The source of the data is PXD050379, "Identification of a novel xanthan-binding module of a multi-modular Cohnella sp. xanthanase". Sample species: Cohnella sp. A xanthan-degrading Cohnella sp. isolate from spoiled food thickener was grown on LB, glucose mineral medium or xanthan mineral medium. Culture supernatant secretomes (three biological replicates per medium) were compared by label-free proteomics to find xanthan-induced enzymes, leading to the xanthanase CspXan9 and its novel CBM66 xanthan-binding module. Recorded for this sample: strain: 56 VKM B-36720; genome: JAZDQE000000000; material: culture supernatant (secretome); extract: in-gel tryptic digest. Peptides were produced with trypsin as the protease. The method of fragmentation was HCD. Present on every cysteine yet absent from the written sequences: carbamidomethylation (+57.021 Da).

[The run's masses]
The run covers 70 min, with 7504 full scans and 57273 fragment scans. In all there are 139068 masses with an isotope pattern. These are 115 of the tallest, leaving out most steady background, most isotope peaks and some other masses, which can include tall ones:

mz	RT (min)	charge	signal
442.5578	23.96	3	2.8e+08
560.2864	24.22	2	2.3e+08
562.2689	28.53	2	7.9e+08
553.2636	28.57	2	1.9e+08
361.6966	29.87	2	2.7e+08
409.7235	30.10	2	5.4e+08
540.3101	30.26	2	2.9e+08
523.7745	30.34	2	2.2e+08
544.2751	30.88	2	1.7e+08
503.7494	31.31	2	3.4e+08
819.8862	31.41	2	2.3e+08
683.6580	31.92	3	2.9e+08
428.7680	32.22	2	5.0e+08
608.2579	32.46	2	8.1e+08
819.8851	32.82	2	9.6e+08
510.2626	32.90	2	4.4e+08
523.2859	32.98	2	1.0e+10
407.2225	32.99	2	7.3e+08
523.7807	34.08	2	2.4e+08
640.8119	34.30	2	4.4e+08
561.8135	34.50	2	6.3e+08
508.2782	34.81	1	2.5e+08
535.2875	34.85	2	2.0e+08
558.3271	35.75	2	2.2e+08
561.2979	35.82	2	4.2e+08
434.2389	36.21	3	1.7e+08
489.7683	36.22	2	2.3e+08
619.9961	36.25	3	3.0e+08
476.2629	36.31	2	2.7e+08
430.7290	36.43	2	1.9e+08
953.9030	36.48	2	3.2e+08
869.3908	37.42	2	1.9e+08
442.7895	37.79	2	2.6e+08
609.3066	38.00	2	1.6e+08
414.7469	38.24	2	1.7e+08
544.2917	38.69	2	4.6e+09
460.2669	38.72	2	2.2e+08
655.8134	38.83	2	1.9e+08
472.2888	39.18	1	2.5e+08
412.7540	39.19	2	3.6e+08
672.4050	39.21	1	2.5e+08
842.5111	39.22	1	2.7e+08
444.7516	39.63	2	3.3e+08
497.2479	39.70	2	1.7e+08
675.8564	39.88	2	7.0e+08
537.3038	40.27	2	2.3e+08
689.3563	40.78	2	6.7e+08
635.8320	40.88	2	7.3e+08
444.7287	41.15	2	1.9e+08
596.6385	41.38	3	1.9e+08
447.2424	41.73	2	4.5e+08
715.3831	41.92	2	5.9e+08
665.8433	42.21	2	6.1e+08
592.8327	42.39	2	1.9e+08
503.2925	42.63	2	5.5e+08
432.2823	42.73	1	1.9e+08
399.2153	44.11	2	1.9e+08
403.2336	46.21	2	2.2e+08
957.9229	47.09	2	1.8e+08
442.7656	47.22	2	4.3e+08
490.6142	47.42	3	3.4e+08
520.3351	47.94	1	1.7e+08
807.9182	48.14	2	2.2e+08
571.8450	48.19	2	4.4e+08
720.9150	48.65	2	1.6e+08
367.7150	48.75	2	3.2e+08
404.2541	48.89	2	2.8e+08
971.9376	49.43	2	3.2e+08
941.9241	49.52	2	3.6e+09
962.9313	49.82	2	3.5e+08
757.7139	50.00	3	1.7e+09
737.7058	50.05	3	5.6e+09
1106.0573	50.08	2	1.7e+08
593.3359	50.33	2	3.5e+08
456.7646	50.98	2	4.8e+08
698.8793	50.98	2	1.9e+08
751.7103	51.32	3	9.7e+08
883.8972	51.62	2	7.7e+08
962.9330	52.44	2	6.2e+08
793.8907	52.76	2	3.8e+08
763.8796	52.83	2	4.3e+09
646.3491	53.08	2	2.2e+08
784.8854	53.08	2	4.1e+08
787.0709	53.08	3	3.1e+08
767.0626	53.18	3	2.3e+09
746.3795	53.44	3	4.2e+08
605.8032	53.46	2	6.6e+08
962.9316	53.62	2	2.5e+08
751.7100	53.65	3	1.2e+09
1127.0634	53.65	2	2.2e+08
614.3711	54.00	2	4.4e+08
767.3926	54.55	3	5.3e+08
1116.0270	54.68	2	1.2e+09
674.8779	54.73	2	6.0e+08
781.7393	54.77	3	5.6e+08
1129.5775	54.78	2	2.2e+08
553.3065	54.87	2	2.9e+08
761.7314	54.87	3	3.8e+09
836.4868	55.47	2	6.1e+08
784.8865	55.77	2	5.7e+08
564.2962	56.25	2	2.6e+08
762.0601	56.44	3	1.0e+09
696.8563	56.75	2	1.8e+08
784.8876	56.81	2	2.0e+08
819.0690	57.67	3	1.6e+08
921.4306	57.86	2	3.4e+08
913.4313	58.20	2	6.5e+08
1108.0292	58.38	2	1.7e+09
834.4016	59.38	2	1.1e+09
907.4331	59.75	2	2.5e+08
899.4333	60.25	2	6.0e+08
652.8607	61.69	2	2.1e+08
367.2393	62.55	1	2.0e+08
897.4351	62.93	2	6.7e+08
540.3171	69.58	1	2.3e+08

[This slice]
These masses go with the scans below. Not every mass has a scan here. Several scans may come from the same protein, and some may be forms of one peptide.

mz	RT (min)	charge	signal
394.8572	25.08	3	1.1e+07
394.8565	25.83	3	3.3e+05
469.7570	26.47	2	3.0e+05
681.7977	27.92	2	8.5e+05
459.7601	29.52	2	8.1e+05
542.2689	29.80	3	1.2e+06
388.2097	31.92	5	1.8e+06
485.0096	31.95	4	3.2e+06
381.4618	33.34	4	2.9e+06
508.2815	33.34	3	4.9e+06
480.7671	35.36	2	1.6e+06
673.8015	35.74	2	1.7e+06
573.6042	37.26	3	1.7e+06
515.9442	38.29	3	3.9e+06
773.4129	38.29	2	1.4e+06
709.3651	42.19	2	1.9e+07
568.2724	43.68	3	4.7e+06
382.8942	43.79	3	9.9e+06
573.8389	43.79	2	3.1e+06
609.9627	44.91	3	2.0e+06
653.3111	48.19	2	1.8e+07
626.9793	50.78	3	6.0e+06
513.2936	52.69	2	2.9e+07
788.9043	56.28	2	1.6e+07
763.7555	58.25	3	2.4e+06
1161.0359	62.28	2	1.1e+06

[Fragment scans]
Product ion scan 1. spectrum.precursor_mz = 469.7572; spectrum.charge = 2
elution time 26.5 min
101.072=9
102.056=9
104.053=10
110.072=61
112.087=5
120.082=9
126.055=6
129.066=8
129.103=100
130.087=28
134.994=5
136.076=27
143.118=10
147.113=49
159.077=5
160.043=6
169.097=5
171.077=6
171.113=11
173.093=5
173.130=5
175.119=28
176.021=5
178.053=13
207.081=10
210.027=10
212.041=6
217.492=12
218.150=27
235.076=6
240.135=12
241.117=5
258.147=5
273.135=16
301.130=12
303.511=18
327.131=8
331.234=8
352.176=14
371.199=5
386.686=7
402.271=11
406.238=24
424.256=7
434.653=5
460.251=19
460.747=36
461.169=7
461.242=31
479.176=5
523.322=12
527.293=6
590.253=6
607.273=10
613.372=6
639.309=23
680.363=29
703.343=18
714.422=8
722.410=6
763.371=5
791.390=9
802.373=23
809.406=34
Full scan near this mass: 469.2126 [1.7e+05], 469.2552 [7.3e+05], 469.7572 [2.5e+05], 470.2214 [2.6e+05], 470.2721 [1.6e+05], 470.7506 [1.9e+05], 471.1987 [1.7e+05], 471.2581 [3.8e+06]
Explained peaks: [(129.103, "y1-18"), (147.113, "y1"), (809.406, "y7"), (680.363, "y6"), (130.087, "y1-17"), (136.076, "Imm-Y"), (218.150, "y2"), (460.251, "parent-18(2+)"), (240.135, "b2-18"), (402.271, "y4"), (607.273, "b5"), (102.056, "Imm-E"), (791.390, "b7"), (331.234, "y3"), (258.147, "b2"), (479.176, "int(EYDA)"), (241.117, "b2-17")]
Assignment: KEYDALAK at M+1
How sure: 99%
From: PrkA family serine protein kinase (KB449_06955, A0ABT6TCZ9, Cohnella hashimotonis)

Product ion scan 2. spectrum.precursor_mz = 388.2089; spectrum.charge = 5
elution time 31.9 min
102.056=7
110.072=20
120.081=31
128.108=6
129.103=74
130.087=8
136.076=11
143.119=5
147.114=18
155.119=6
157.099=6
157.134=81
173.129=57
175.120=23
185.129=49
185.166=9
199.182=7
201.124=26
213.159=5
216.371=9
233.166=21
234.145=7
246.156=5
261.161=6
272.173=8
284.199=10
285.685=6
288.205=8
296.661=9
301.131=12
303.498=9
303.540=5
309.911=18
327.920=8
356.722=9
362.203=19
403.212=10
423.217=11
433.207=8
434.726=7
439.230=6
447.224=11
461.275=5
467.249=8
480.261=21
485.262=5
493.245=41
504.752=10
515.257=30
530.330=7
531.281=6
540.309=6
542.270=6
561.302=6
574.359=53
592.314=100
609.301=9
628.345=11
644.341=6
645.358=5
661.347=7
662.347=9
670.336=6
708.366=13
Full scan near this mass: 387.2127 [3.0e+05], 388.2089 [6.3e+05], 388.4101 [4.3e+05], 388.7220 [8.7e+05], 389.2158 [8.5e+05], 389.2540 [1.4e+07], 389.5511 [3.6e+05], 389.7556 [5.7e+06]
Explained peaks: [(157.134, "a2"), (185.129, "b2"), (175.120, "y1"), (480.261, "y8(2+)"), (110.072, "Imm-H"), (423.217, "y7-17(2+)"), (447.224, "y11(3+)"), (662.347, "y5"), (433.207, "y3"), (102.056, "Imm-E"), (670.336, "y11(2+)"), (644.341, "y5-18"), (542.270, "y14(3+)"), (561.302, "y4")]
Assignment: ALKDGLDQHPSITKEER
How sure: 99%
From: PrkA family serine protein kinase (KB449_06955, A0ABT6TCZ9, Cohnella hashimotonis)

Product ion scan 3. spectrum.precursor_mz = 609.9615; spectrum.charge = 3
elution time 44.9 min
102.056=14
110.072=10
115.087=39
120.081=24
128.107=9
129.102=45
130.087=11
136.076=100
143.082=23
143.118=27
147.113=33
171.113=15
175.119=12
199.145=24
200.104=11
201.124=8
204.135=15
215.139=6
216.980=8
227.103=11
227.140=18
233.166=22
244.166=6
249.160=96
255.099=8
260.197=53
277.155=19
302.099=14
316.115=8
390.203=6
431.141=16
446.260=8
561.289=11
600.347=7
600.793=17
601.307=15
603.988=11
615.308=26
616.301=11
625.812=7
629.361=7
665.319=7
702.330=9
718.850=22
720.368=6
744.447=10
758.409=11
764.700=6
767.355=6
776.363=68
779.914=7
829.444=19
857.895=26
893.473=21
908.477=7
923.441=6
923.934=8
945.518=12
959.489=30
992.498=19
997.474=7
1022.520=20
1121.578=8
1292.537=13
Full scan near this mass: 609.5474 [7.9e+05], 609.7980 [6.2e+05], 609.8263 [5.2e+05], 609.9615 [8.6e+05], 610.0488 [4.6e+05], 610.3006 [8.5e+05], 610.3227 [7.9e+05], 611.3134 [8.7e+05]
Explained peaks: [(136.076, "Imm-Y"), (249.160, "a2"), (776.363, "y14(2+)"), (260.197, "y2"), (129.102, "y1-18"), (147.113, "y1"), (857.895, "y15(2+)"), (120.081, "Imm-F"), (718.850, "y13(2+)"), (893.473, "y8"), (1022.520, "y9"), (277.155, "b2"), (431.141, "int(DGEE)"), (302.099, "int(DGE)"), (102.056, "Imm-E"), (130.087, "y1-17"), (561.289, "y5"), (446.260, "y4"), (1121.578, "y10"), (316.115, "int(GEE)"), (625.812, "y11(2+)"), (767.355, "y14-18(2+)")]
Assignment: LYDGEEVEGFKDADLK
How sure: 99%
From: PrkA family serine protein kinase (KB449_06955, A0ABT6TCZ9, Cohnella hashimotonis)

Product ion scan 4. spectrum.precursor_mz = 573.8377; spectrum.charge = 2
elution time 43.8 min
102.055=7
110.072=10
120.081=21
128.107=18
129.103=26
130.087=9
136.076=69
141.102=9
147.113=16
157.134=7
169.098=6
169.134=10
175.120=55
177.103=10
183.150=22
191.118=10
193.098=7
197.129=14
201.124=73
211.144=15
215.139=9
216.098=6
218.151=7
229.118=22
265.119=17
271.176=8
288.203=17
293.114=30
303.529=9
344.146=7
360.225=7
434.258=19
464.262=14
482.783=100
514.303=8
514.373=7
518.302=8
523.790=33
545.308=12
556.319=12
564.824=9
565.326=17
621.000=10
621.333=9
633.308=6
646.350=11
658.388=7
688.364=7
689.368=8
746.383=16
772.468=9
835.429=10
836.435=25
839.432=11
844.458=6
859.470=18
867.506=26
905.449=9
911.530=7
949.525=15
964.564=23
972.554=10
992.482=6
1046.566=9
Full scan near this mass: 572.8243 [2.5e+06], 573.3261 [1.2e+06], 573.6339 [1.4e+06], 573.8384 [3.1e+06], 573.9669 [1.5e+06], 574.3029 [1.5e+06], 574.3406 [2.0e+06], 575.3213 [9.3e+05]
Explained peaks: [(175.120, "y1"), (120.081, "Imm-F"), (859.470, "b7"), (565.326, "parent-17(2+)"), (288.203, "y2"), (746.383, "b6"), (972.554, "b8"), (191.118, "a2"), (271.176, "y2-17"), (911.530, "y7-17"), (102.055, "Imm-E"), (514.373, "y4")]
Assignment: AFREEILIR
How sure: 98%
From: PrkA family serine protein kinase (KB449_06955, A0ABT6TCZ9, Cohnella hashimotonis)

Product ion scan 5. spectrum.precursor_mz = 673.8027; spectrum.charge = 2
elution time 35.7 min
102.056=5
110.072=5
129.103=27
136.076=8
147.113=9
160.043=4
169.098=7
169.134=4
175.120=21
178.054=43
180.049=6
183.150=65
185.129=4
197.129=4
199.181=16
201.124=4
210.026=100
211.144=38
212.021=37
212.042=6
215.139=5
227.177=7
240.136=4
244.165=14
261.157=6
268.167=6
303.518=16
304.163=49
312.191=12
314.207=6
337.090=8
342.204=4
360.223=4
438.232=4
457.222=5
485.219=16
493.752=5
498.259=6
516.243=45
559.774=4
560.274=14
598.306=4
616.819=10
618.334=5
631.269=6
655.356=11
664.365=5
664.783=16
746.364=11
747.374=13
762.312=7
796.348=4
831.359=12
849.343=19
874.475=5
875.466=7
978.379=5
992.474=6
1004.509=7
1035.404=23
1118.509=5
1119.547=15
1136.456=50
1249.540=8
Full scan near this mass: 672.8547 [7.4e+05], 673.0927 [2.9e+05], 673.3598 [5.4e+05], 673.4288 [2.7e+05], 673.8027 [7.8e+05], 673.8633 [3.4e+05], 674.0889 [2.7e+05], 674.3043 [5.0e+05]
Explained peaks: [(183.150, "a2"), (1136.456, "y10"), (304.163, "y2"), (516.243, "y4"), (211.144, "b2"), (1035.404, "y9"), (175.120, "y1"), (849.343, "y7"), (831.359, "b8"), (312.191, "b3"), (1249.540, "y11"), (762.312, "y6"), (498.259, "b5"), (631.269, "y5"), (978.379, "y8"), (102.056, "Imm-E"), (215.139, "int(LT)"), (197.129, "int(LT-18)")]
Assignment: PLTGESMDPDER
How sure: 99%
From: PrkA family serine protein kinase (KB449_06955, A0ABT6TCZ9, Cohnella hashimotonis)

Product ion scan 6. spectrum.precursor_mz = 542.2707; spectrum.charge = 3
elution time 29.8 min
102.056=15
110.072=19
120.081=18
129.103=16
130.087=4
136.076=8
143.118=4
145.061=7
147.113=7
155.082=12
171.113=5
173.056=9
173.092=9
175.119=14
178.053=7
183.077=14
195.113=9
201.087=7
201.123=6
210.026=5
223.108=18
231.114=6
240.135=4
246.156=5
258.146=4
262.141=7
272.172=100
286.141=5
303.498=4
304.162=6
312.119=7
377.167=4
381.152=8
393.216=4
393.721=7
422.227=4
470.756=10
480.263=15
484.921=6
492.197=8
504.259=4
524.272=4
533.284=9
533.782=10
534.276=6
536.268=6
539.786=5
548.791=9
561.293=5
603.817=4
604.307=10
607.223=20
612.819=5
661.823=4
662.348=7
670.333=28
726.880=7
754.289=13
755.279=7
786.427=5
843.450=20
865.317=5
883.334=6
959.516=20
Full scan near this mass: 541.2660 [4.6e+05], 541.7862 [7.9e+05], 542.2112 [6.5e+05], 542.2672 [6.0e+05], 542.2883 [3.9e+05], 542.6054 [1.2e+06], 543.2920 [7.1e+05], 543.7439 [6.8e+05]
Relative to scan 2, the neutral mass is about 312.22 Da lighter. Shared peaks include that scan's y1, y5, y8(2+) and y11(2+).
Explained peaks: [(670.333, "y11(2+)"), (959.516, "y8"), (110.072, "Imm-H"), (480.263, "y8(2+)"), (102.056, "Imm-E"), (175.119, "y1"), (604.307, "y10-17(2+)"), (173.056, "b2"), (548.791, "y9(2+)"), (381.152, "int(DQH)"), (726.880, "y12(2+)"), (145.061, "a2"), (662.348, "y5"), (304.162, "y2"), (536.268, "parent-18(3+)"), (484.921, "y12(3+)"), (612.819, "y10(2+)"), (286.141, "b3"), (539.786, "y9-18(2+)"), (258.146, "a3"), (603.817, "y10-18(2+)"), (661.823, "y11-17(2+)")]
Assignment: DGLDQHPSITKEER
How sure: 99%
From: PrkA family serine protein kinase (KB449_06955, A0ABT6TCZ9, Cohnella hashimotonis)

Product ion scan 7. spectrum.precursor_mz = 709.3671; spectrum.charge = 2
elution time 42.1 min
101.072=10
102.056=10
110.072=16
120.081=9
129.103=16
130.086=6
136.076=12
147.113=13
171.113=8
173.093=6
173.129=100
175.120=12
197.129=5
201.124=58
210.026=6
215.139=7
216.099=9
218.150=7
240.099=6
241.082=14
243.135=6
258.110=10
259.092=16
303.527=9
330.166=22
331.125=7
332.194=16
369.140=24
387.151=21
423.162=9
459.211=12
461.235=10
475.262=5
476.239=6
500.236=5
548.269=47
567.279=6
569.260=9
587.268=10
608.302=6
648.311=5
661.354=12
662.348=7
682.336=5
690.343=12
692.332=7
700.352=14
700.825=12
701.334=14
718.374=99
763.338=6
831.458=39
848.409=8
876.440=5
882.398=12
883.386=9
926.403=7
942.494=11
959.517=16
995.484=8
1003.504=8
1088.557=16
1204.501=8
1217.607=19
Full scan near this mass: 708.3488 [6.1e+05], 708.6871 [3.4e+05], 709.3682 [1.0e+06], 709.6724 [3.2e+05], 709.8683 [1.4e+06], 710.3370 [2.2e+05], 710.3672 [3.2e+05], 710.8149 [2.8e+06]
Explained peaks: [(173.129, "a2"), (718.374, "y7"), (201.124, "b2"), (548.269, "y5"), (831.458, "y8"), (369.140, "int(EEQ-18)"), (330.166, "b3"), (387.151, "int(EEQ)"), (1217.607, "y11"), (259.092, "int(EE)"), (332.194, "y3"), (1088.557, "y10"), (129.103, "y1-18"), (959.517, "y9"), (241.082, "int(EE-18)"), (700.352, "b6"), (147.113, "y1"), (459.211, "b4"), (661.354, "y6"), (942.494, "y9-17"), (102.056, "Imm-E"), (461.235, "y4"), (101.072, "Imm-Q"), (587.268, "b5"), (258.110, "int(EQ)"), (569.260, "b5-18"), (171.113, "int(IG)"), (215.139, "int(IE-28)"), (218.150, "y2"), (331.125, "int(SEN)"), (243.135, "int(IE)"), (240.099, "int(EQ-18)"), (130.086, "y1-17"), (500.236, "int(IEEQ)"), (682.336, "b6-18")]
Assignment: SIEEQIGISENAK
How sure: 99%
From: PrkA family serine protein kinase (KB449_06955, A0ABT6TCZ9, Cohnella hashimotonis)

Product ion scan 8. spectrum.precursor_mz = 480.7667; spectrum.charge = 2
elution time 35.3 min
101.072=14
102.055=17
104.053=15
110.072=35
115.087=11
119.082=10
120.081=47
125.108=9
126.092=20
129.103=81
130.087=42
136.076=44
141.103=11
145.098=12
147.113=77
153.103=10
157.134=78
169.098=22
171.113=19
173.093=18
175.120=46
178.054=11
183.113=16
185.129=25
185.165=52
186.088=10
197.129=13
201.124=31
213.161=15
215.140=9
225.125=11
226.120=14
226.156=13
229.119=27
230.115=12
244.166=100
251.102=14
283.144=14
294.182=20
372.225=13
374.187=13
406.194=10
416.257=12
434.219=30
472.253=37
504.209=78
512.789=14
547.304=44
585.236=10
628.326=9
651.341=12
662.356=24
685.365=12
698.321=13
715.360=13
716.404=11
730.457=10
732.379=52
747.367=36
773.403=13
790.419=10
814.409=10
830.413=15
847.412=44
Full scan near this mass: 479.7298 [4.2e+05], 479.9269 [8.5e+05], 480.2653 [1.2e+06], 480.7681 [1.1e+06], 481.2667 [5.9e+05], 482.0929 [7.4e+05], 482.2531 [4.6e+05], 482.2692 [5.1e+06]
Explained peaks: [(129.103, "y1-18"), (147.113, "y1"), (130.087, "y1-17"), (472.253, "parent-17(2+)"), (662.356, "y6"), (171.113, "b1"), (104.053, "Imm-M"), (101.072, "Imm-Q"), (698.321, "b6-17"), (814.409, "b7"), (585.236, "b5-17"), (790.419, "y7")]
Assignment: [+42.0106]-KQGMDLVK
How sure: 35%
Alternatives: VLPAGYDPK at M+1, 10%
From: PrkA family serine protein kinase (KB449_06955, A0ABT6TCZ9, Cohnella hashimotonis), if the peptide is right

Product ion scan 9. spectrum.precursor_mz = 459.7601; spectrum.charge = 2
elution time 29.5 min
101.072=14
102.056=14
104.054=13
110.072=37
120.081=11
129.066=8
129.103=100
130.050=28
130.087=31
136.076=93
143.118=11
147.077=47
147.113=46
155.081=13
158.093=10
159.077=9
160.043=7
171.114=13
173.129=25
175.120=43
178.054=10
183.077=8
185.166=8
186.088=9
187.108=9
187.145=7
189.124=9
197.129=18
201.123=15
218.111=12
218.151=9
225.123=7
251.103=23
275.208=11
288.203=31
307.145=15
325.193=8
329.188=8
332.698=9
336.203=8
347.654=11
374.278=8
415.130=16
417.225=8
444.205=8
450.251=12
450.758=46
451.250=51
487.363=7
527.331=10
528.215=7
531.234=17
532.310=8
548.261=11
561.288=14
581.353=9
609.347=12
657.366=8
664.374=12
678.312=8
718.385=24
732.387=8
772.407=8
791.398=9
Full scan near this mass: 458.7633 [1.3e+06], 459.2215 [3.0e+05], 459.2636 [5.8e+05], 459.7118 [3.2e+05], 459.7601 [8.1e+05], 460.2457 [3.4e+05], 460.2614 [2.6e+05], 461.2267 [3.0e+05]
Explained peaks: [(129.103, "y1-18"), (451.250, "parent-17(2+)"), (147.113, "y1"), (450.758, "parent-18(2+)"), (130.087, "y1-17"), (415.130, "b4-17"), (101.072, "a1"), (104.054, "Imm-M"), (275.208, "y2"), (158.093, "a2"), (186.088, "b2"), (772.407, "b7"), (374.278, "y3"), (487.363, "y4"), (528.215, "b5-17")]
Assignment: QGMDLVKK
How sure: 98%
From: PrkA family serine protein kinase (KB449_06955, A0ABT6TCZ9, Cohnella hashimotonis)

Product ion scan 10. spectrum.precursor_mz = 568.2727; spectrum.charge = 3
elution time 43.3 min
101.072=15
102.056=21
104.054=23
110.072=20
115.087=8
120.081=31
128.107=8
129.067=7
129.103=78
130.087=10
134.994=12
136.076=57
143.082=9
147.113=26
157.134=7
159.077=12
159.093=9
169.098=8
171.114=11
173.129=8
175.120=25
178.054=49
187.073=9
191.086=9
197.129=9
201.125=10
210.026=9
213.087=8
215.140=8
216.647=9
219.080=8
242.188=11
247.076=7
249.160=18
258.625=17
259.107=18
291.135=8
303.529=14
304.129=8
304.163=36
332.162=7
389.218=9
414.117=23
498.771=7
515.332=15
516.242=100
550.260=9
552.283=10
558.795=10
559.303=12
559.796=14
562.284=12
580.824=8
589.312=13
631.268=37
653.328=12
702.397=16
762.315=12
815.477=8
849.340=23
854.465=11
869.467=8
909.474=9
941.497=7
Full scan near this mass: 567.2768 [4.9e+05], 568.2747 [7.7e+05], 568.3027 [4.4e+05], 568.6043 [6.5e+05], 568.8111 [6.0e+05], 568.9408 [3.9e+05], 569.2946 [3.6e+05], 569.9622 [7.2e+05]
Against scan 5, this peptide measures about 356.21 Da heavier. The peaks in common include that scan's y1, y2, y4, y5, y6 and y7. Moved by the same mass: that scan's b5 to 854.465 (b8 here).
Explained peaks: [(516.242, "y4"), (631.268, "y5"), (304.163, "y2"), (175.120, "y1"), (849.340, "y7"), (104.054, "Imm-M"), (102.056, "Imm-E"), (258.625, "y4(2+)"), (762.315, "y6"), (242.188, "b2"), (854.465, "b8"), (941.497, "b9")]
Assignment: IKDPLTGESMDPDER
How sure: 99%
From: PrkA family serine protein kinase (KB449_06955, A0ABT6TCZ9, Cohnella hashimotonis)

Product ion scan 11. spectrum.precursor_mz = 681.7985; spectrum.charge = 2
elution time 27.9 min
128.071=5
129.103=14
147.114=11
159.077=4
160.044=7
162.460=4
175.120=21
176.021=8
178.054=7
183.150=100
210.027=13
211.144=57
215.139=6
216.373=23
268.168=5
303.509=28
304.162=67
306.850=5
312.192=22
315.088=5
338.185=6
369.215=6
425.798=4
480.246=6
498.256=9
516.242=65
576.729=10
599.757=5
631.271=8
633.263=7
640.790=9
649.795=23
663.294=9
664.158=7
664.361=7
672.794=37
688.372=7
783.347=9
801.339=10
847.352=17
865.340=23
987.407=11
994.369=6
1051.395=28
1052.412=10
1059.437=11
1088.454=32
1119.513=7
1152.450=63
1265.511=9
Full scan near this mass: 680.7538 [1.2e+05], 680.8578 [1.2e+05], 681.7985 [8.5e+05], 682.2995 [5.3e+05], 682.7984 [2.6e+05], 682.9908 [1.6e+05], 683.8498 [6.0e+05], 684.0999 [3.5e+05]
Compared with scan 5, this peptide measures about 15.99 Da heavier. Shared peaks include that scan's b2, b3, b5, y1, y2, y4 and y5. Shifted by that mass: that scan's b8 to 847.352, y7 to 865.340, y8 to 994.369, y9 to 1051.395, y10 to 1152.450.
Explained peaks: [(183.150, "a2"), (304.162, "y2"), (516.242, "y4"), (1152.450, "y10"), (211.144, "b2"), (672.794, "parent-18(2+)"), (1088.454, "y10-64"), (1051.395, "y9"), (649.795, "parent-64(2+)"), (865.340, "y7"), (312.192, "b3"), (175.120, "y1"), (847.352, "b8"), (1059.437, "b10"), (987.407, "y9-64"), (801.339, "y7-64"), (576.729, "y10(2+)"), (1265.511, "y11"), (498.256, "b5"), (631.271, "y5"), (633.263, "y11(2+)"), (480.246, "b5-18"), (994.369, "y8"), (215.139, "int(LT)"), (369.215, "b4"), (159.077, "int(TG)")]
Assignment: PLTGESM[+15.9949]DPDER
How sure: 99%
From: PrkA family serine protein kinase (KB449_06955, A0ABT6TCZ9, Cohnella hashimotonis)

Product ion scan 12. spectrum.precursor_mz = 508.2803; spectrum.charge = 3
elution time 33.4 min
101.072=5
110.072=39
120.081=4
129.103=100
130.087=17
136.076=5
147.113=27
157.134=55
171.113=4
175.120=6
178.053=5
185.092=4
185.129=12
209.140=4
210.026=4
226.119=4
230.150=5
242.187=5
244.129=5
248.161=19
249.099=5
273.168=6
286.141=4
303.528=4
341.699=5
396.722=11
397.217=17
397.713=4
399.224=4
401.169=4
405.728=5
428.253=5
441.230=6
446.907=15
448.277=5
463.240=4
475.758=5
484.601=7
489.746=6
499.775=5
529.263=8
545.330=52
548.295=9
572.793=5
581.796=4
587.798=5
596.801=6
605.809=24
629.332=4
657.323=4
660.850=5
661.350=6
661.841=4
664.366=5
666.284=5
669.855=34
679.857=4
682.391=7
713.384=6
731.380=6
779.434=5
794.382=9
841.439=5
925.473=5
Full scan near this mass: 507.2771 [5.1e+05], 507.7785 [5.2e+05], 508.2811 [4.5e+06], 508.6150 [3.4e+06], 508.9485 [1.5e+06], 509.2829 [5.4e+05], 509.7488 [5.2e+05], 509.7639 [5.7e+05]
Compared with scan 2, the neutral mass is about 414.19 Da lighter. Shared peaks include that scan's b2. Shifted by that mass, divided by the ion's charge: scan 2's y4 to 147.113 (y1 here), y5 to 248.161 (y2 here), y8(2+) to 273.168 (y5(2+) here), y11(2+) to 463.240 (y8(2+) here).
Explained peaks: [(129.103, "y1-18"), (157.134, "a2"), (545.330, "y5"), (110.072, "Imm-H"), (669.855, "y12(2+)"), (147.113, "y1"), (605.809, "y11(2+)"), (248.161, "y2"), (397.217, "y7-17(2+)"), (130.087, "y1-17"), (446.907, "y12(3+)"), (185.129, "b2"), (396.722, "y7-18(2+)"), (548.295, "y10(2+)"), (682.391, "y6"), (484.601, "y13(3+)"), (661.350, "y12-18(2+)+i"), (713.384, "b7"), (596.801, "y11-18(2+)"), (273.168, "y5(2+)"), (341.699, "y6(2+)"), (405.728, "y7(2+)"), (101.072, "Imm-Q"), (841.439, "b8"), (660.850, "y12-18(2+)"), (428.253, "b4"), (925.473, "y8"), (244.129, "int(KD)"), (230.150, "y2-18"), (448.277, "y4"), (572.793, "b11-18(2+)"), (242.187, "int(LK)"), (185.092, "int(PS)"), (171.113, "int(GL)"), (581.796, "b11(2+)"), (399.224, "int(PSIT)"), (629.332, "b12-18(2+)"), (286.141, "int(DGL)"), (463.240, "y8(2+)"), (679.857, "b13-18(2+)"), (401.169, "int(DGLD)")]
Assignment: ALKDGLDQHPSITK
How sure: 99%
From: PrkA family serine protein kinase (KB449_06955, A0ABT6TCZ9, Cohnella hashimotonis)

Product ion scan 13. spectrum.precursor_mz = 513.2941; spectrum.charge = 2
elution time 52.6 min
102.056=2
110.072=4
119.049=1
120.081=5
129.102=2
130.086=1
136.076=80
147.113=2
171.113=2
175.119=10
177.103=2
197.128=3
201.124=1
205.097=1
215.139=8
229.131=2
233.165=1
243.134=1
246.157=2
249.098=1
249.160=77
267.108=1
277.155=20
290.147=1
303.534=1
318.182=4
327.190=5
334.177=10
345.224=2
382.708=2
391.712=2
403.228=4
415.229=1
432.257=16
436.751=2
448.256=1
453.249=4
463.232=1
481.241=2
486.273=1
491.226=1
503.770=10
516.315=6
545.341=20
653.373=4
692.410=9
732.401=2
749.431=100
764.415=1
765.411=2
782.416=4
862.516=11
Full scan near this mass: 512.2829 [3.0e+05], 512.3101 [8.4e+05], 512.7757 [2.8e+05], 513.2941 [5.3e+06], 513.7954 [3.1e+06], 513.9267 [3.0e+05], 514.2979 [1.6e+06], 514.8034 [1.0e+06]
Explained peaks: [(749.431, "y7"), (136.076, "Imm-Y"), (249.160, "a2"), (545.341, "y5"), (277.155, "b2"), (432.257, "y4"), (862.516, "y8"), (175.119, "y1"), (334.177, "b3"), (692.410, "y6"), (120.081, "Imm-F"), (453.249, "a4"), (318.182, "int(LGF)"), (345.224, "y3"), (481.241, "b4"), (229.131, "y2-17"), (246.157, "y2"), (171.113, "int(LG)"), (732.401, "y7-17"), (177.103, "int(GF-28)"), (205.097, "int(GF)"), (415.229, "y4-17"), (463.232, "b4-18"), (201.124, "int(IS)")]
Assignment: YLGFISVAR
How sure: 99%
From: PrkA family serine protein kinase (KB449_06955, A0ABT6TCZ9, Cohnella hashimotonis)

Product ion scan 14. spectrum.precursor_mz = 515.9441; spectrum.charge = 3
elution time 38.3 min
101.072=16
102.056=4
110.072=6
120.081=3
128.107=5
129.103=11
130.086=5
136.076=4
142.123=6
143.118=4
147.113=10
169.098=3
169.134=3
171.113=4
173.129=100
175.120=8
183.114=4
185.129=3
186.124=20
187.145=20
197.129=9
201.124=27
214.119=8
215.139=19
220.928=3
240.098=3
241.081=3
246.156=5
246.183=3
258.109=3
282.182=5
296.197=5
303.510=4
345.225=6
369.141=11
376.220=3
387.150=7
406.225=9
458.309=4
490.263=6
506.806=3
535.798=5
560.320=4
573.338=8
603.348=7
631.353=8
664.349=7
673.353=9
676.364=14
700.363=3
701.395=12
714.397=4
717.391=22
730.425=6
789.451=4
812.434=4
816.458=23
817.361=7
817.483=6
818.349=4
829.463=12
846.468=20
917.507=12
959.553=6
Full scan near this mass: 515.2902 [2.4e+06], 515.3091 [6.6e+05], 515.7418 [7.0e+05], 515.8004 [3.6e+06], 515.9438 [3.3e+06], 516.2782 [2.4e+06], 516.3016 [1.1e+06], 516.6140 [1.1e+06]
Compared with scan 7, the neutral mass is about 128.09 Da heavier. Shared peaks include that scan's b2 and y1. Moved by the same mass: that scan's y5 to 676.364 (y6 here), y6 to 789.451 (y7 here), y7 to 846.468 (y8 here), y8 to 959.553 (y9 here).
Explained peaks: [(173.129, "a2"), (201.124, "b2"), (846.468, "y8"), (101.072, "Imm-Q"), (676.364, "y6"), (369.141, "int(EEQ-18)"), (129.103, "y1-18"), (147.113, "y1"), (673.353, "y12(2+)"), (406.225, "y11(3+)"), (387.150, "int(EEQ)"), (664.349, "y12-18(2+)"), (959.553, "y9"), (535.798, "y10-17(2+)"), (130.086, "y1-17"), (789.451, "y7"), (183.114, "b2-18"), (102.056, "Imm-E")]
Assignment: SIEEQIGISENAKK
How sure: 90%
From: PrkA family serine protein kinase (KB449_06955, A0ABT6TCZ9, Cohnella hashimotonis)

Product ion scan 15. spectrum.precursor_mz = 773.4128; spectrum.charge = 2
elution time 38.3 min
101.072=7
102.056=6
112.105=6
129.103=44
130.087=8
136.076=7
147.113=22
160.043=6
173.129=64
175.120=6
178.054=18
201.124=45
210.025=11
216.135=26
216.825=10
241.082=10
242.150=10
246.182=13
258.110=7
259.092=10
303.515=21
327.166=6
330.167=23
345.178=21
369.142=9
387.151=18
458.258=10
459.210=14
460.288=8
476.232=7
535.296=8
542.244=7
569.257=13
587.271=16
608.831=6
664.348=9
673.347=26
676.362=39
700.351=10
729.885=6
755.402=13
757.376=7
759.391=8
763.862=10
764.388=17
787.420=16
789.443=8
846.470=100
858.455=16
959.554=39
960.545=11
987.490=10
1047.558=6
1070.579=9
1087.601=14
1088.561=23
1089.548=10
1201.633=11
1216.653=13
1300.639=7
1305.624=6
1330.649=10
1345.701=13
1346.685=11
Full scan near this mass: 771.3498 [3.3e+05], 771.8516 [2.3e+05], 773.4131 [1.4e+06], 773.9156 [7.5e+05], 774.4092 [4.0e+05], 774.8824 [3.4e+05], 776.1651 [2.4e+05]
Same neutral mass as scan 14, in a different charge state and at about the same time. Recurring here: that scan's b2, y1, y6, y7, y8, y9 and y12(2+).
Explained peaks: [(846.470, "y8"), (173.129, "a2"), (201.124, "b2"), (129.103, "y1-18"), (959.554, "y9"), (676.362, "y6"), (673.347, "y12(2+)"), (330.167, "b3"), (147.113, "y1"), (387.151, "int(EEQ)"), (587.271, "b5"), (1087.601, "y10"), (459.210, "b4"), (569.257, "b5-18"), (1345.701, "y12"), (1216.653, "y11"), (259.092, "int(EE)"), (242.150, "int(QI)"), (700.351, "b6"), (241.082, "int(EE-18)"), (664.348, "y12-18(2+)"), (1070.579, "y10-17"), (369.142, "int(EEQ-18)"), (535.296, "y10-18(2+)"), (789.443, "y7"), (460.288, "y4"), (130.087, "y1-17"), (101.072, "Imm-Q"), (757.376, "b7"), (258.110, "int(EQ)"), (102.056, "Imm-E"), (608.831, "y11(2+)"), (729.885, "y13(2+)")]
Assignment: SIEEQIGISENAKK
How sure: 99%
From: PrkA family serine protein kinase (KB449_06955, A0ABT6TCZ9, Cohnella hashimotonis)

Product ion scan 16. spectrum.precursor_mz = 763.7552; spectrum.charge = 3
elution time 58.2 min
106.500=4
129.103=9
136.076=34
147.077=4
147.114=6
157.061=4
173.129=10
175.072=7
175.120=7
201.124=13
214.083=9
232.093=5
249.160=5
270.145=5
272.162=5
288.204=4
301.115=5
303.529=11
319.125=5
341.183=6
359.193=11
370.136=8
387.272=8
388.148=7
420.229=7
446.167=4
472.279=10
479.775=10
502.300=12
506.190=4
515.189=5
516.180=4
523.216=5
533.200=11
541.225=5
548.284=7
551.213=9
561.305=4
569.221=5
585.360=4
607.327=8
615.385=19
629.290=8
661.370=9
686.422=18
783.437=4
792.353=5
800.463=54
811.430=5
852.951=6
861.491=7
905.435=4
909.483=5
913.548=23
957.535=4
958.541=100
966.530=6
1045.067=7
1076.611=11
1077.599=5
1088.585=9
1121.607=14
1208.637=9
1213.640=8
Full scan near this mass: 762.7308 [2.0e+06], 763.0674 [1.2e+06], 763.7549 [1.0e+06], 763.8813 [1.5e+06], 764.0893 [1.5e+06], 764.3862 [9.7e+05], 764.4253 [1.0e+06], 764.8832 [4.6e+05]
Explained peaks: [(800.463, "y7"), (136.076, "Imm-Y"), (913.548, "y8"), (615.385, "y5"), (686.422, "y6"), (201.124, "b2"), (502.300, "y4"), (359.193, "b4"), (1076.611, "y9"), (173.129, "a2"), (472.279, "b5"), (1088.585, "y19(2+)"), (607.327, "b11(2+)"), (387.272, "y3"), (1213.640, "b11"), (1045.067, "y18(2+)"), (175.120, "y1"), (852.951, "y14(2+)"), (341.183, "b4-18"), (270.145, "b3-18"), (909.483, "y15(2+)"), (272.162, "int(SAL)"), (783.437, "y7-17"), (585.360, "b6"), (288.204, "y2")]
Assignment: ISSALIKQDQEYINALDVLR
How sure: 99%
From: PrkA family serine protein kinase (KB449_06955, A0ABT6TCZ9, Cohnella hashimotonis)
Further peaks fit a co-eluting peptide: SSGSSYPSLLQCLK [z=2] - y1 147.114, b2 175.072, b3 232.093, b4 319.125, y3 420.229, y4 548.284, b6 569.221, y5 661.370, y7 861.491, y8 958.541, y9 1121.607, y10 1208.637

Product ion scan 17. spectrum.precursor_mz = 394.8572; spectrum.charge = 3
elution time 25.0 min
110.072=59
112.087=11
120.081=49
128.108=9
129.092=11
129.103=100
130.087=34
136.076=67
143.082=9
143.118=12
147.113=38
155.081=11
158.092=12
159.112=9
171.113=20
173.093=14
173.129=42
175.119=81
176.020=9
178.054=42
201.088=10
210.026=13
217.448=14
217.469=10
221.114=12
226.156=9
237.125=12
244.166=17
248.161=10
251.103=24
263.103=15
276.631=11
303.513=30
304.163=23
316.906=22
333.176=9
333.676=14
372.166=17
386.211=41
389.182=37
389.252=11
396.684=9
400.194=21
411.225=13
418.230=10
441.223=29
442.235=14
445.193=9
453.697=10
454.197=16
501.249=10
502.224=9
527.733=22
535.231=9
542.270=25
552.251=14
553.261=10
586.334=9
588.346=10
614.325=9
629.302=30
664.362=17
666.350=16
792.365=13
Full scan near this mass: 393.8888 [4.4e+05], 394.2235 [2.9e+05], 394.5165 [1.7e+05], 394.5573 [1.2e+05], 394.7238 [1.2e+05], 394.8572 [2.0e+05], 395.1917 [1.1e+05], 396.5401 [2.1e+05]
Explained peaks: [(175.119, "y1"), (136.076, "Imm-Y"), (110.072, "Imm-H"), (120.081, "Imm-F"), (389.182, "parent-17(3+)"), (629.302, "y5"), (441.223, "y3"), (542.270, "y4"), (304.163, "y2"), (527.733, "y8(2+)"), (454.197, "y7(2+)"), (792.365, "y6"), (221.114, "y3(2+)"), (158.092, "y1-17"), (112.087, "Imm-R-17"), (396.684, "y6(2+)"), (445.193, "y7-18(2+)")]
Assignment: KFDYSTHER
How sure: 99%
From: PrkA family serine protein kinase (KB449_06955, A0ABT6TCZ9, Cohnella hashimotonis)

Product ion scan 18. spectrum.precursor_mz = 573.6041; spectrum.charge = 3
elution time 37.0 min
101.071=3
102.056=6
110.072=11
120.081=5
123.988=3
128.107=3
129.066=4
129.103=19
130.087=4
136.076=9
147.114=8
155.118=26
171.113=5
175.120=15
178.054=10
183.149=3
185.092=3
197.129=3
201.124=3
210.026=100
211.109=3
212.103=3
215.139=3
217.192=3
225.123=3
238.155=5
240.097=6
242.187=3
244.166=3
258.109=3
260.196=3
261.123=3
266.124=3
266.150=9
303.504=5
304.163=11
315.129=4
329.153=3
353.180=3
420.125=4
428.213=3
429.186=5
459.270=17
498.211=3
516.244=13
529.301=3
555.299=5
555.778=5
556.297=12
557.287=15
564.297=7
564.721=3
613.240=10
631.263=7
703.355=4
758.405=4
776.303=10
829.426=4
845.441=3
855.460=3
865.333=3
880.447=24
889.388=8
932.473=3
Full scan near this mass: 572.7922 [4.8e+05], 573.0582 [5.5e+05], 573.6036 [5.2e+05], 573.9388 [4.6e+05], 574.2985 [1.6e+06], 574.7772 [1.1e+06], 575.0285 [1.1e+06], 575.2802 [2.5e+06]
Against scan 10, the neutral mass is about 15.99 Da heavier. Recurring here: that scan's b2, y1, y2 and y4. Moved by the same mass: that scan's y7 to 865.333.
Explained peaks: [(175.120, "y1"), (516.244, "y4"), (304.163, "y2"), (102.056, "Imm-E"), (865.333, "y7"), (242.187, "b2")]
Assignment: IKDPLTGESM[+15.9949]DPDER
How sure: 90%
From: PrkA family serine protein kinase (KB449_06955, A0ABT6TCZ9, Cohnella hashimotonis)

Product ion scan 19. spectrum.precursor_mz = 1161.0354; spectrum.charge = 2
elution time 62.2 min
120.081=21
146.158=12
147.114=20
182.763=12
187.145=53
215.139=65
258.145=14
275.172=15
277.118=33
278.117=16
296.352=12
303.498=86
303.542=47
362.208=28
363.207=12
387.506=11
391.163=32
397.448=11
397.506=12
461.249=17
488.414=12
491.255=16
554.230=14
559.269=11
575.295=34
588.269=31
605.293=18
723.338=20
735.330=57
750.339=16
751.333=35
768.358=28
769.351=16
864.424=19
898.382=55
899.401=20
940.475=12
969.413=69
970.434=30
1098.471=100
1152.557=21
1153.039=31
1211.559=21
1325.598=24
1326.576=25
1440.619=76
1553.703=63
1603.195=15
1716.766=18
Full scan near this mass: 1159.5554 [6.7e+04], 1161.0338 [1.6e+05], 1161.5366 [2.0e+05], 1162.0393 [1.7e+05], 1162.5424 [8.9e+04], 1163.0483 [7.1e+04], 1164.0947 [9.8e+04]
Explained peaks: [(1098.471, "y8"), (1440.619, "y11"), (969.413, "y7"), (215.139, "b2"), (1553.703, "y12"), (735.330, "y5"), (898.382, "y6"), (187.145, "a2"), (751.333, "b6-17"), (575.295, "y4"), (277.118, "int(FE)"), (391.163, "int(FEN)"), (588.269, "b5-17"), (362.208, "b3"), (768.358, "b6"), (1325.598, "y10"), (1211.559, "y9"), (120.081, "Imm-F"), (147.114, "y1"), (864.424, "b7-17"), (1716.766, "y13"), (605.293, "b5"), (461.249, "y3"), (491.255, "b4"), (278.117, "int(NY)"), (750.339, "b6-18"), (275.172, "y2"), (258.145, "y2-17")]
Assignment: TLFENYLDNIEAYCNWQK
How sure: 99%
From: PrkA family serine protein kinase (KB449_06955, A0ABT6TCZ9, Cohnella hashimotonis)

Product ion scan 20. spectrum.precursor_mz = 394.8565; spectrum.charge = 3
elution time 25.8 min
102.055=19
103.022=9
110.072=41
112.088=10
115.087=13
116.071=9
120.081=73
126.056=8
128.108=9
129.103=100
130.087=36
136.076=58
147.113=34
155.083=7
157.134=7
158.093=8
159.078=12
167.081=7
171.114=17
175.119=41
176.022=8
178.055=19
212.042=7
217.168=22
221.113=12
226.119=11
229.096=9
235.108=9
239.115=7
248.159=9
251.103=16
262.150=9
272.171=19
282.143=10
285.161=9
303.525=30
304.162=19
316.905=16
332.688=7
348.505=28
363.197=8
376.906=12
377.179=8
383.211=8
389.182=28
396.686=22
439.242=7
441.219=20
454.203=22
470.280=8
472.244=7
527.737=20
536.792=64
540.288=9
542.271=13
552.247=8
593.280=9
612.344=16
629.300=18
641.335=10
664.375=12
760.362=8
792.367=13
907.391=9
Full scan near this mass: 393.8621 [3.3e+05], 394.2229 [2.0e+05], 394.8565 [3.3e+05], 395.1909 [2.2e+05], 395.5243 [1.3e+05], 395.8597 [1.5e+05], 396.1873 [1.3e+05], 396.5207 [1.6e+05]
Same precursor as scan 17. The peaks in common include scan 17's y3, y3(2+), y4, y5, y6, y6(2+), y7(2+) and y8(2+).
Explained peaks: [(120.081, "Imm-F"), (136.076, "Imm-Y"), (110.072, "Imm-H"), (175.119, "y1"), (389.182, "parent-17(3+)"), (396.686, "y6(2+)"), (454.203, "y7(2+)"), (441.219, "y3"), (527.737, "y8(2+)"), (304.162, "y2"), (102.055, "Imm-E"), (629.300, "y5"), (792.367, "y6"), (542.271, "y4"), (221.113, "y3(2+)"), (112.088, "Imm-R-17"), (907.391, "y7"), (158.093, "y1-17")]
Assignment: KFDYSTHER
How sure: 99%
From: PrkA family serine protein kinase (KB449_06955, A0ABT6TCZ9, Cohnella hashimotonis)

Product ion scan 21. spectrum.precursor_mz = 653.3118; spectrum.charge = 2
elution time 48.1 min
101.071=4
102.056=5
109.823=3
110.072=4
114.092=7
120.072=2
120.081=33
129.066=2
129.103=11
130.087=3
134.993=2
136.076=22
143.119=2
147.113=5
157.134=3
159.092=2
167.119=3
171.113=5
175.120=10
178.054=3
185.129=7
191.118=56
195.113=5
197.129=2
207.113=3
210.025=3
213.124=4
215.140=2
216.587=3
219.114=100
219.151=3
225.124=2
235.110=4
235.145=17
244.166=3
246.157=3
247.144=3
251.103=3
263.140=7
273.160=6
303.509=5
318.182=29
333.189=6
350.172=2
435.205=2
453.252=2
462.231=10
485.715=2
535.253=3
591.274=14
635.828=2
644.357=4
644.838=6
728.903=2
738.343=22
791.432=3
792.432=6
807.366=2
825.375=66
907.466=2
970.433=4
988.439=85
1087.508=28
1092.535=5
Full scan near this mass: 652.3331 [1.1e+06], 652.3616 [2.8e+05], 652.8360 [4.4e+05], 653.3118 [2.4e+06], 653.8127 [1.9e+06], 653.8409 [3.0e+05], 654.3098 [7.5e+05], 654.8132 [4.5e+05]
Explained peaks: [(219.114, "b2"), (988.439, "y8"), (825.375, "y7"), (191.118, "a2"), (120.081, "Imm-F"), (318.182, "b3"), (1087.508, "y9"), (738.343, "y6"), (136.076, "Imm-Y"), (235.145, "int(VY-28)"), (591.274, "y5"), (462.231, "y4"), (175.120, "y1"), (263.140, "int(VY)"), (333.189, "y3"), (102.056, "Imm-E"), (970.433, "y8-18"), (235.110, "int(SF)"), (219.151, "int(FV-28)"), (247.144, "int(FV)"), (251.103, "int(YS)"), (535.253, "y9-18(2+)"), (207.113, "int(SF-28)"), (246.157, "y2"), (807.366, "y7-18"), (485.715, "y8-18(2+)"), (350.172, "int(VYS)")]
Assignment: AFVYSFEESAR
How sure: 99%
From: PrkA family serine protein kinase (KB449_06955, A0ABT6TCZ9, Cohnella hashimotonis)

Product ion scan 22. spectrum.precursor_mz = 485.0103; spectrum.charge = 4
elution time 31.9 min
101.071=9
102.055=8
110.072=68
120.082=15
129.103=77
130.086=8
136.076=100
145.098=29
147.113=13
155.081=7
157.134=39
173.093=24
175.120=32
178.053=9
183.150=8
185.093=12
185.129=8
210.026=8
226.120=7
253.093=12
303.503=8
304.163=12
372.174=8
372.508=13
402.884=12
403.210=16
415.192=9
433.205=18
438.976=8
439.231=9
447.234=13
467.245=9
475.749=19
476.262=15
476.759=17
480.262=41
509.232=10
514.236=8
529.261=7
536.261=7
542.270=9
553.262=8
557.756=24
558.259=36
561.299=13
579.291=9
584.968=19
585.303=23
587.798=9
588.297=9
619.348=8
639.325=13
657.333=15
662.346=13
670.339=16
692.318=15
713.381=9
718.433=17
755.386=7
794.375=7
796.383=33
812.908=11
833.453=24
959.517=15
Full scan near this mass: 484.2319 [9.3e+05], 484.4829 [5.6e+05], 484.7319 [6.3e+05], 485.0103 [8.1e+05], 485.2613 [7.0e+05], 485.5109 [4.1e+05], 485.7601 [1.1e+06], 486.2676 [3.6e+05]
The same neutral mass as scan 2, in a different charge state and at about the same time. Recurring here: scan 2's b2, y1, y3, y4, y5, y8(2+), y11(2+) and y14(3+).
Explained peaks: [(110.072, "Imm-H"), (480.262, "y8(2+)"), (157.134, "a2"), (175.120, "y1"), (585.303, "y15(3+)+i"), (584.968, "y15(3+)"), (433.205, "y3"), (670.339, "y11(2+)"), (959.517, "y8"), (662.346, "y5"), (561.299, "y4"), (304.163, "y2"), (812.908, "y14(2+)"), (588.297, "b16(3+)"), (101.071, "Imm-Q"), (713.381, "b7"), (467.245, "y16(4+)"), (415.192, "y3-18"), (542.270, "y14(3+)"), (439.231, "y15(4+)+i"), (438.976, "y15(4+)"), (185.129, "b2"), (102.055, "Imm-E"), (755.386, "y13(2+)")]
Assignment: ALKDGLDQHPSITKEER
How sure: 99%
From: PrkA family serine protein kinase (KB449_06955, A0ABT6TCZ9, Cohnella hashimotonis)

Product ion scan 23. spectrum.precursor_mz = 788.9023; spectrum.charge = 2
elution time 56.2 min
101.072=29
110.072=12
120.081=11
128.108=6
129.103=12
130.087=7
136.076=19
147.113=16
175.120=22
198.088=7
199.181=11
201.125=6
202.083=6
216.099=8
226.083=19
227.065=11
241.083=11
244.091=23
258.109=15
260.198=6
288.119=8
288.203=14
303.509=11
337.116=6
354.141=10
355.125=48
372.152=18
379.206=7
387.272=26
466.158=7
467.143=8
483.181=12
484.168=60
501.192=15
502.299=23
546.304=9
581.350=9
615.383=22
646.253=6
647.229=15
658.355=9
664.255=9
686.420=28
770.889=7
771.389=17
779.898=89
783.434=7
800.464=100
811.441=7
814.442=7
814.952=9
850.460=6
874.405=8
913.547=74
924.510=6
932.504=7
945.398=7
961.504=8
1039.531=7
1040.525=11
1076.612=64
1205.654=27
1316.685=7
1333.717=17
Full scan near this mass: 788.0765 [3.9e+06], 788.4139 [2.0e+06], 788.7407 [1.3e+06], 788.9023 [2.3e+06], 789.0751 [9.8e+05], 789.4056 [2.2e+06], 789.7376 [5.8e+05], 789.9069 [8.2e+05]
Compared with scan 16, this peptide measures about 712.45 Da lighter. Recurring here: scan 16's y2, y3, y4, y5, y6, y7, y8 and y9. Shifted by that mass: scan 16's b11 to 501.192 (b4 here).
Explained peaks: [(800.464, "y7"), (779.898, "parent-18(2+)"), (913.547, "y8"), (1076.612, "y9"), (484.168, "b4-17"), (355.125, "b3-17"), (101.072, "a1"), (686.420, "y6"), (1205.654, "y10"), (387.272, "y3"), (502.299, "y4"), (244.091, "b2"), (175.120, "y1"), (615.383, "y5"), (136.076, "Imm-Y"), (226.083, "b2-18"), (372.152, "b3"), (1333.717, "y11"), (647.229, "b5-17"), (501.192, "b4"), (258.109, "int(QE)"), (288.203, "y2"), (483.181, "b4-18"), (227.065, "b2-17"), (354.141, "b3-18"), (658.355, "y11-18(2+)"), (664.255, "b5"), (216.099, "a2"), (1316.685, "y11-17"), (783.434, "y7-17"), (945.398, "b8-17"), (646.253, "b5-18")]
Assignment: QDQEYINALDVLR
How sure: 99%
From: PrkA family serine protein kinase (KB449_06955, A0ABT6TCZ9, Cohnella hashimotonis)

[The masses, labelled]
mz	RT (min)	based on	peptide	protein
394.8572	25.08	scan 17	KFDYSTHER	PrkA family serine protein kinase (A0ABT6TCZ9)
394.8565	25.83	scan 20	KFDYSTHER	PrkA family serine protein kinase (A0ABT6TCZ9)
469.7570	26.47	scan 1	KEYDALAK at M+1	PrkA family serine protein kinase (A0ABT6TCZ9)
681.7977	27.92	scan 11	PLTGESM[+15.9949]DPDER	PrkA family serine protein kinase (A0ABT6TCZ9)
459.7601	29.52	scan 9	QGMDLVKK	PrkA family serine protein kinase (A0ABT6TCZ9)
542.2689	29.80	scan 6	DGLDQHPSITKEER	PrkA family serine protein kinase (A0ABT6TCZ9)
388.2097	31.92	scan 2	ALKDGLDQHPSITKEER	PrkA family serine protein kinase (A0ABT6TCZ9)
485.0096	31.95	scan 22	ALKDGLDQHPSITKEER	PrkA family serine protein kinase (A0ABT6TCZ9)
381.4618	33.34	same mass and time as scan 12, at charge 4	ALKDGLDQHPSITK	PrkA family serine protein kinase (A0ABT6TCZ9)
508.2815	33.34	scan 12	ALKDGLDQHPSITK	PrkA family serine protein kinase (A0ABT6TCZ9)
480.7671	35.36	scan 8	[+42.0106]-KQGMDLVK (only a guess)	PrkA family serine protein kinase (A0ABT6TCZ9), if the peptide is right
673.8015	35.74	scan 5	PLTGESMDPDER	PrkA family serine protein kinase (A0ABT6TCZ9)
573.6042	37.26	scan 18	IKDPLTGESM[+15.9949]DPDER	PrkA family serine protein kinase (A0ABT6TCZ9)
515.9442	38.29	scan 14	SIEEQIGISENAKK	PrkA family serine protein kinase (A0ABT6TCZ9)
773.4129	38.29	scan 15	SIEEQIGISENAKK	PrkA family serine protein kinase (A0ABT6TCZ9)
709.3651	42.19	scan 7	SIEEQIGISENAK	PrkA family serine protein kinase (A0ABT6TCZ9)
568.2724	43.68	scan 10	IKDPLTGESMDPDER	PrkA family serine protein kinase (A0ABT6TCZ9)
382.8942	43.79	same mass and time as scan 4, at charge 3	AFREEILIR	PrkA family serine protein kinase (A0ABT6TCZ9)
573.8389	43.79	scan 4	AFREEILIR	PrkA family serine protein kinase (A0ABT6TCZ9)
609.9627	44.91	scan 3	LYDGEEVEGFKDADLK	PrkA family serine protein kinase (A0ABT6TCZ9)
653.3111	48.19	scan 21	AFVYSFEESAR	PrkA family serine protein kinase (A0ABT6TCZ9)
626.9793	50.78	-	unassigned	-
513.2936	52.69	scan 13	YLGFISVAR	PrkA family serine protein kinase (A0ABT6TCZ9)
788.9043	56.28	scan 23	QDQEYINALDVLR	PrkA family serine protein kinase (A0ABT6TCZ9)
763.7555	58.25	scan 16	ISSALIKQDQEYINALDVLR	PrkA family serine protein kinase (A0ABT6TCZ9)
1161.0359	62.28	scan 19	TLFENYLDNIEAYCNWQK	PrkA family serine protein kinase (A0ABT6TCZ9)

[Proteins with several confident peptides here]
- Scans 1, 2, 3, 4, 5, 6, 7, 9, 10, 11, 12, 13, 14, 15, 16, 17, 18, 19, 20, 21, 22 and 23: 17 peptides of PrkA family serine protein kinase (KB449_06955, A0ABT6TCZ9, Cohnella hashimotonis). These scans cover residues 370-377, 380-395, 418-454, 457-473, 479-522, 526-548 and 558-566 of its 631 residues. Scan 8 may belong here too.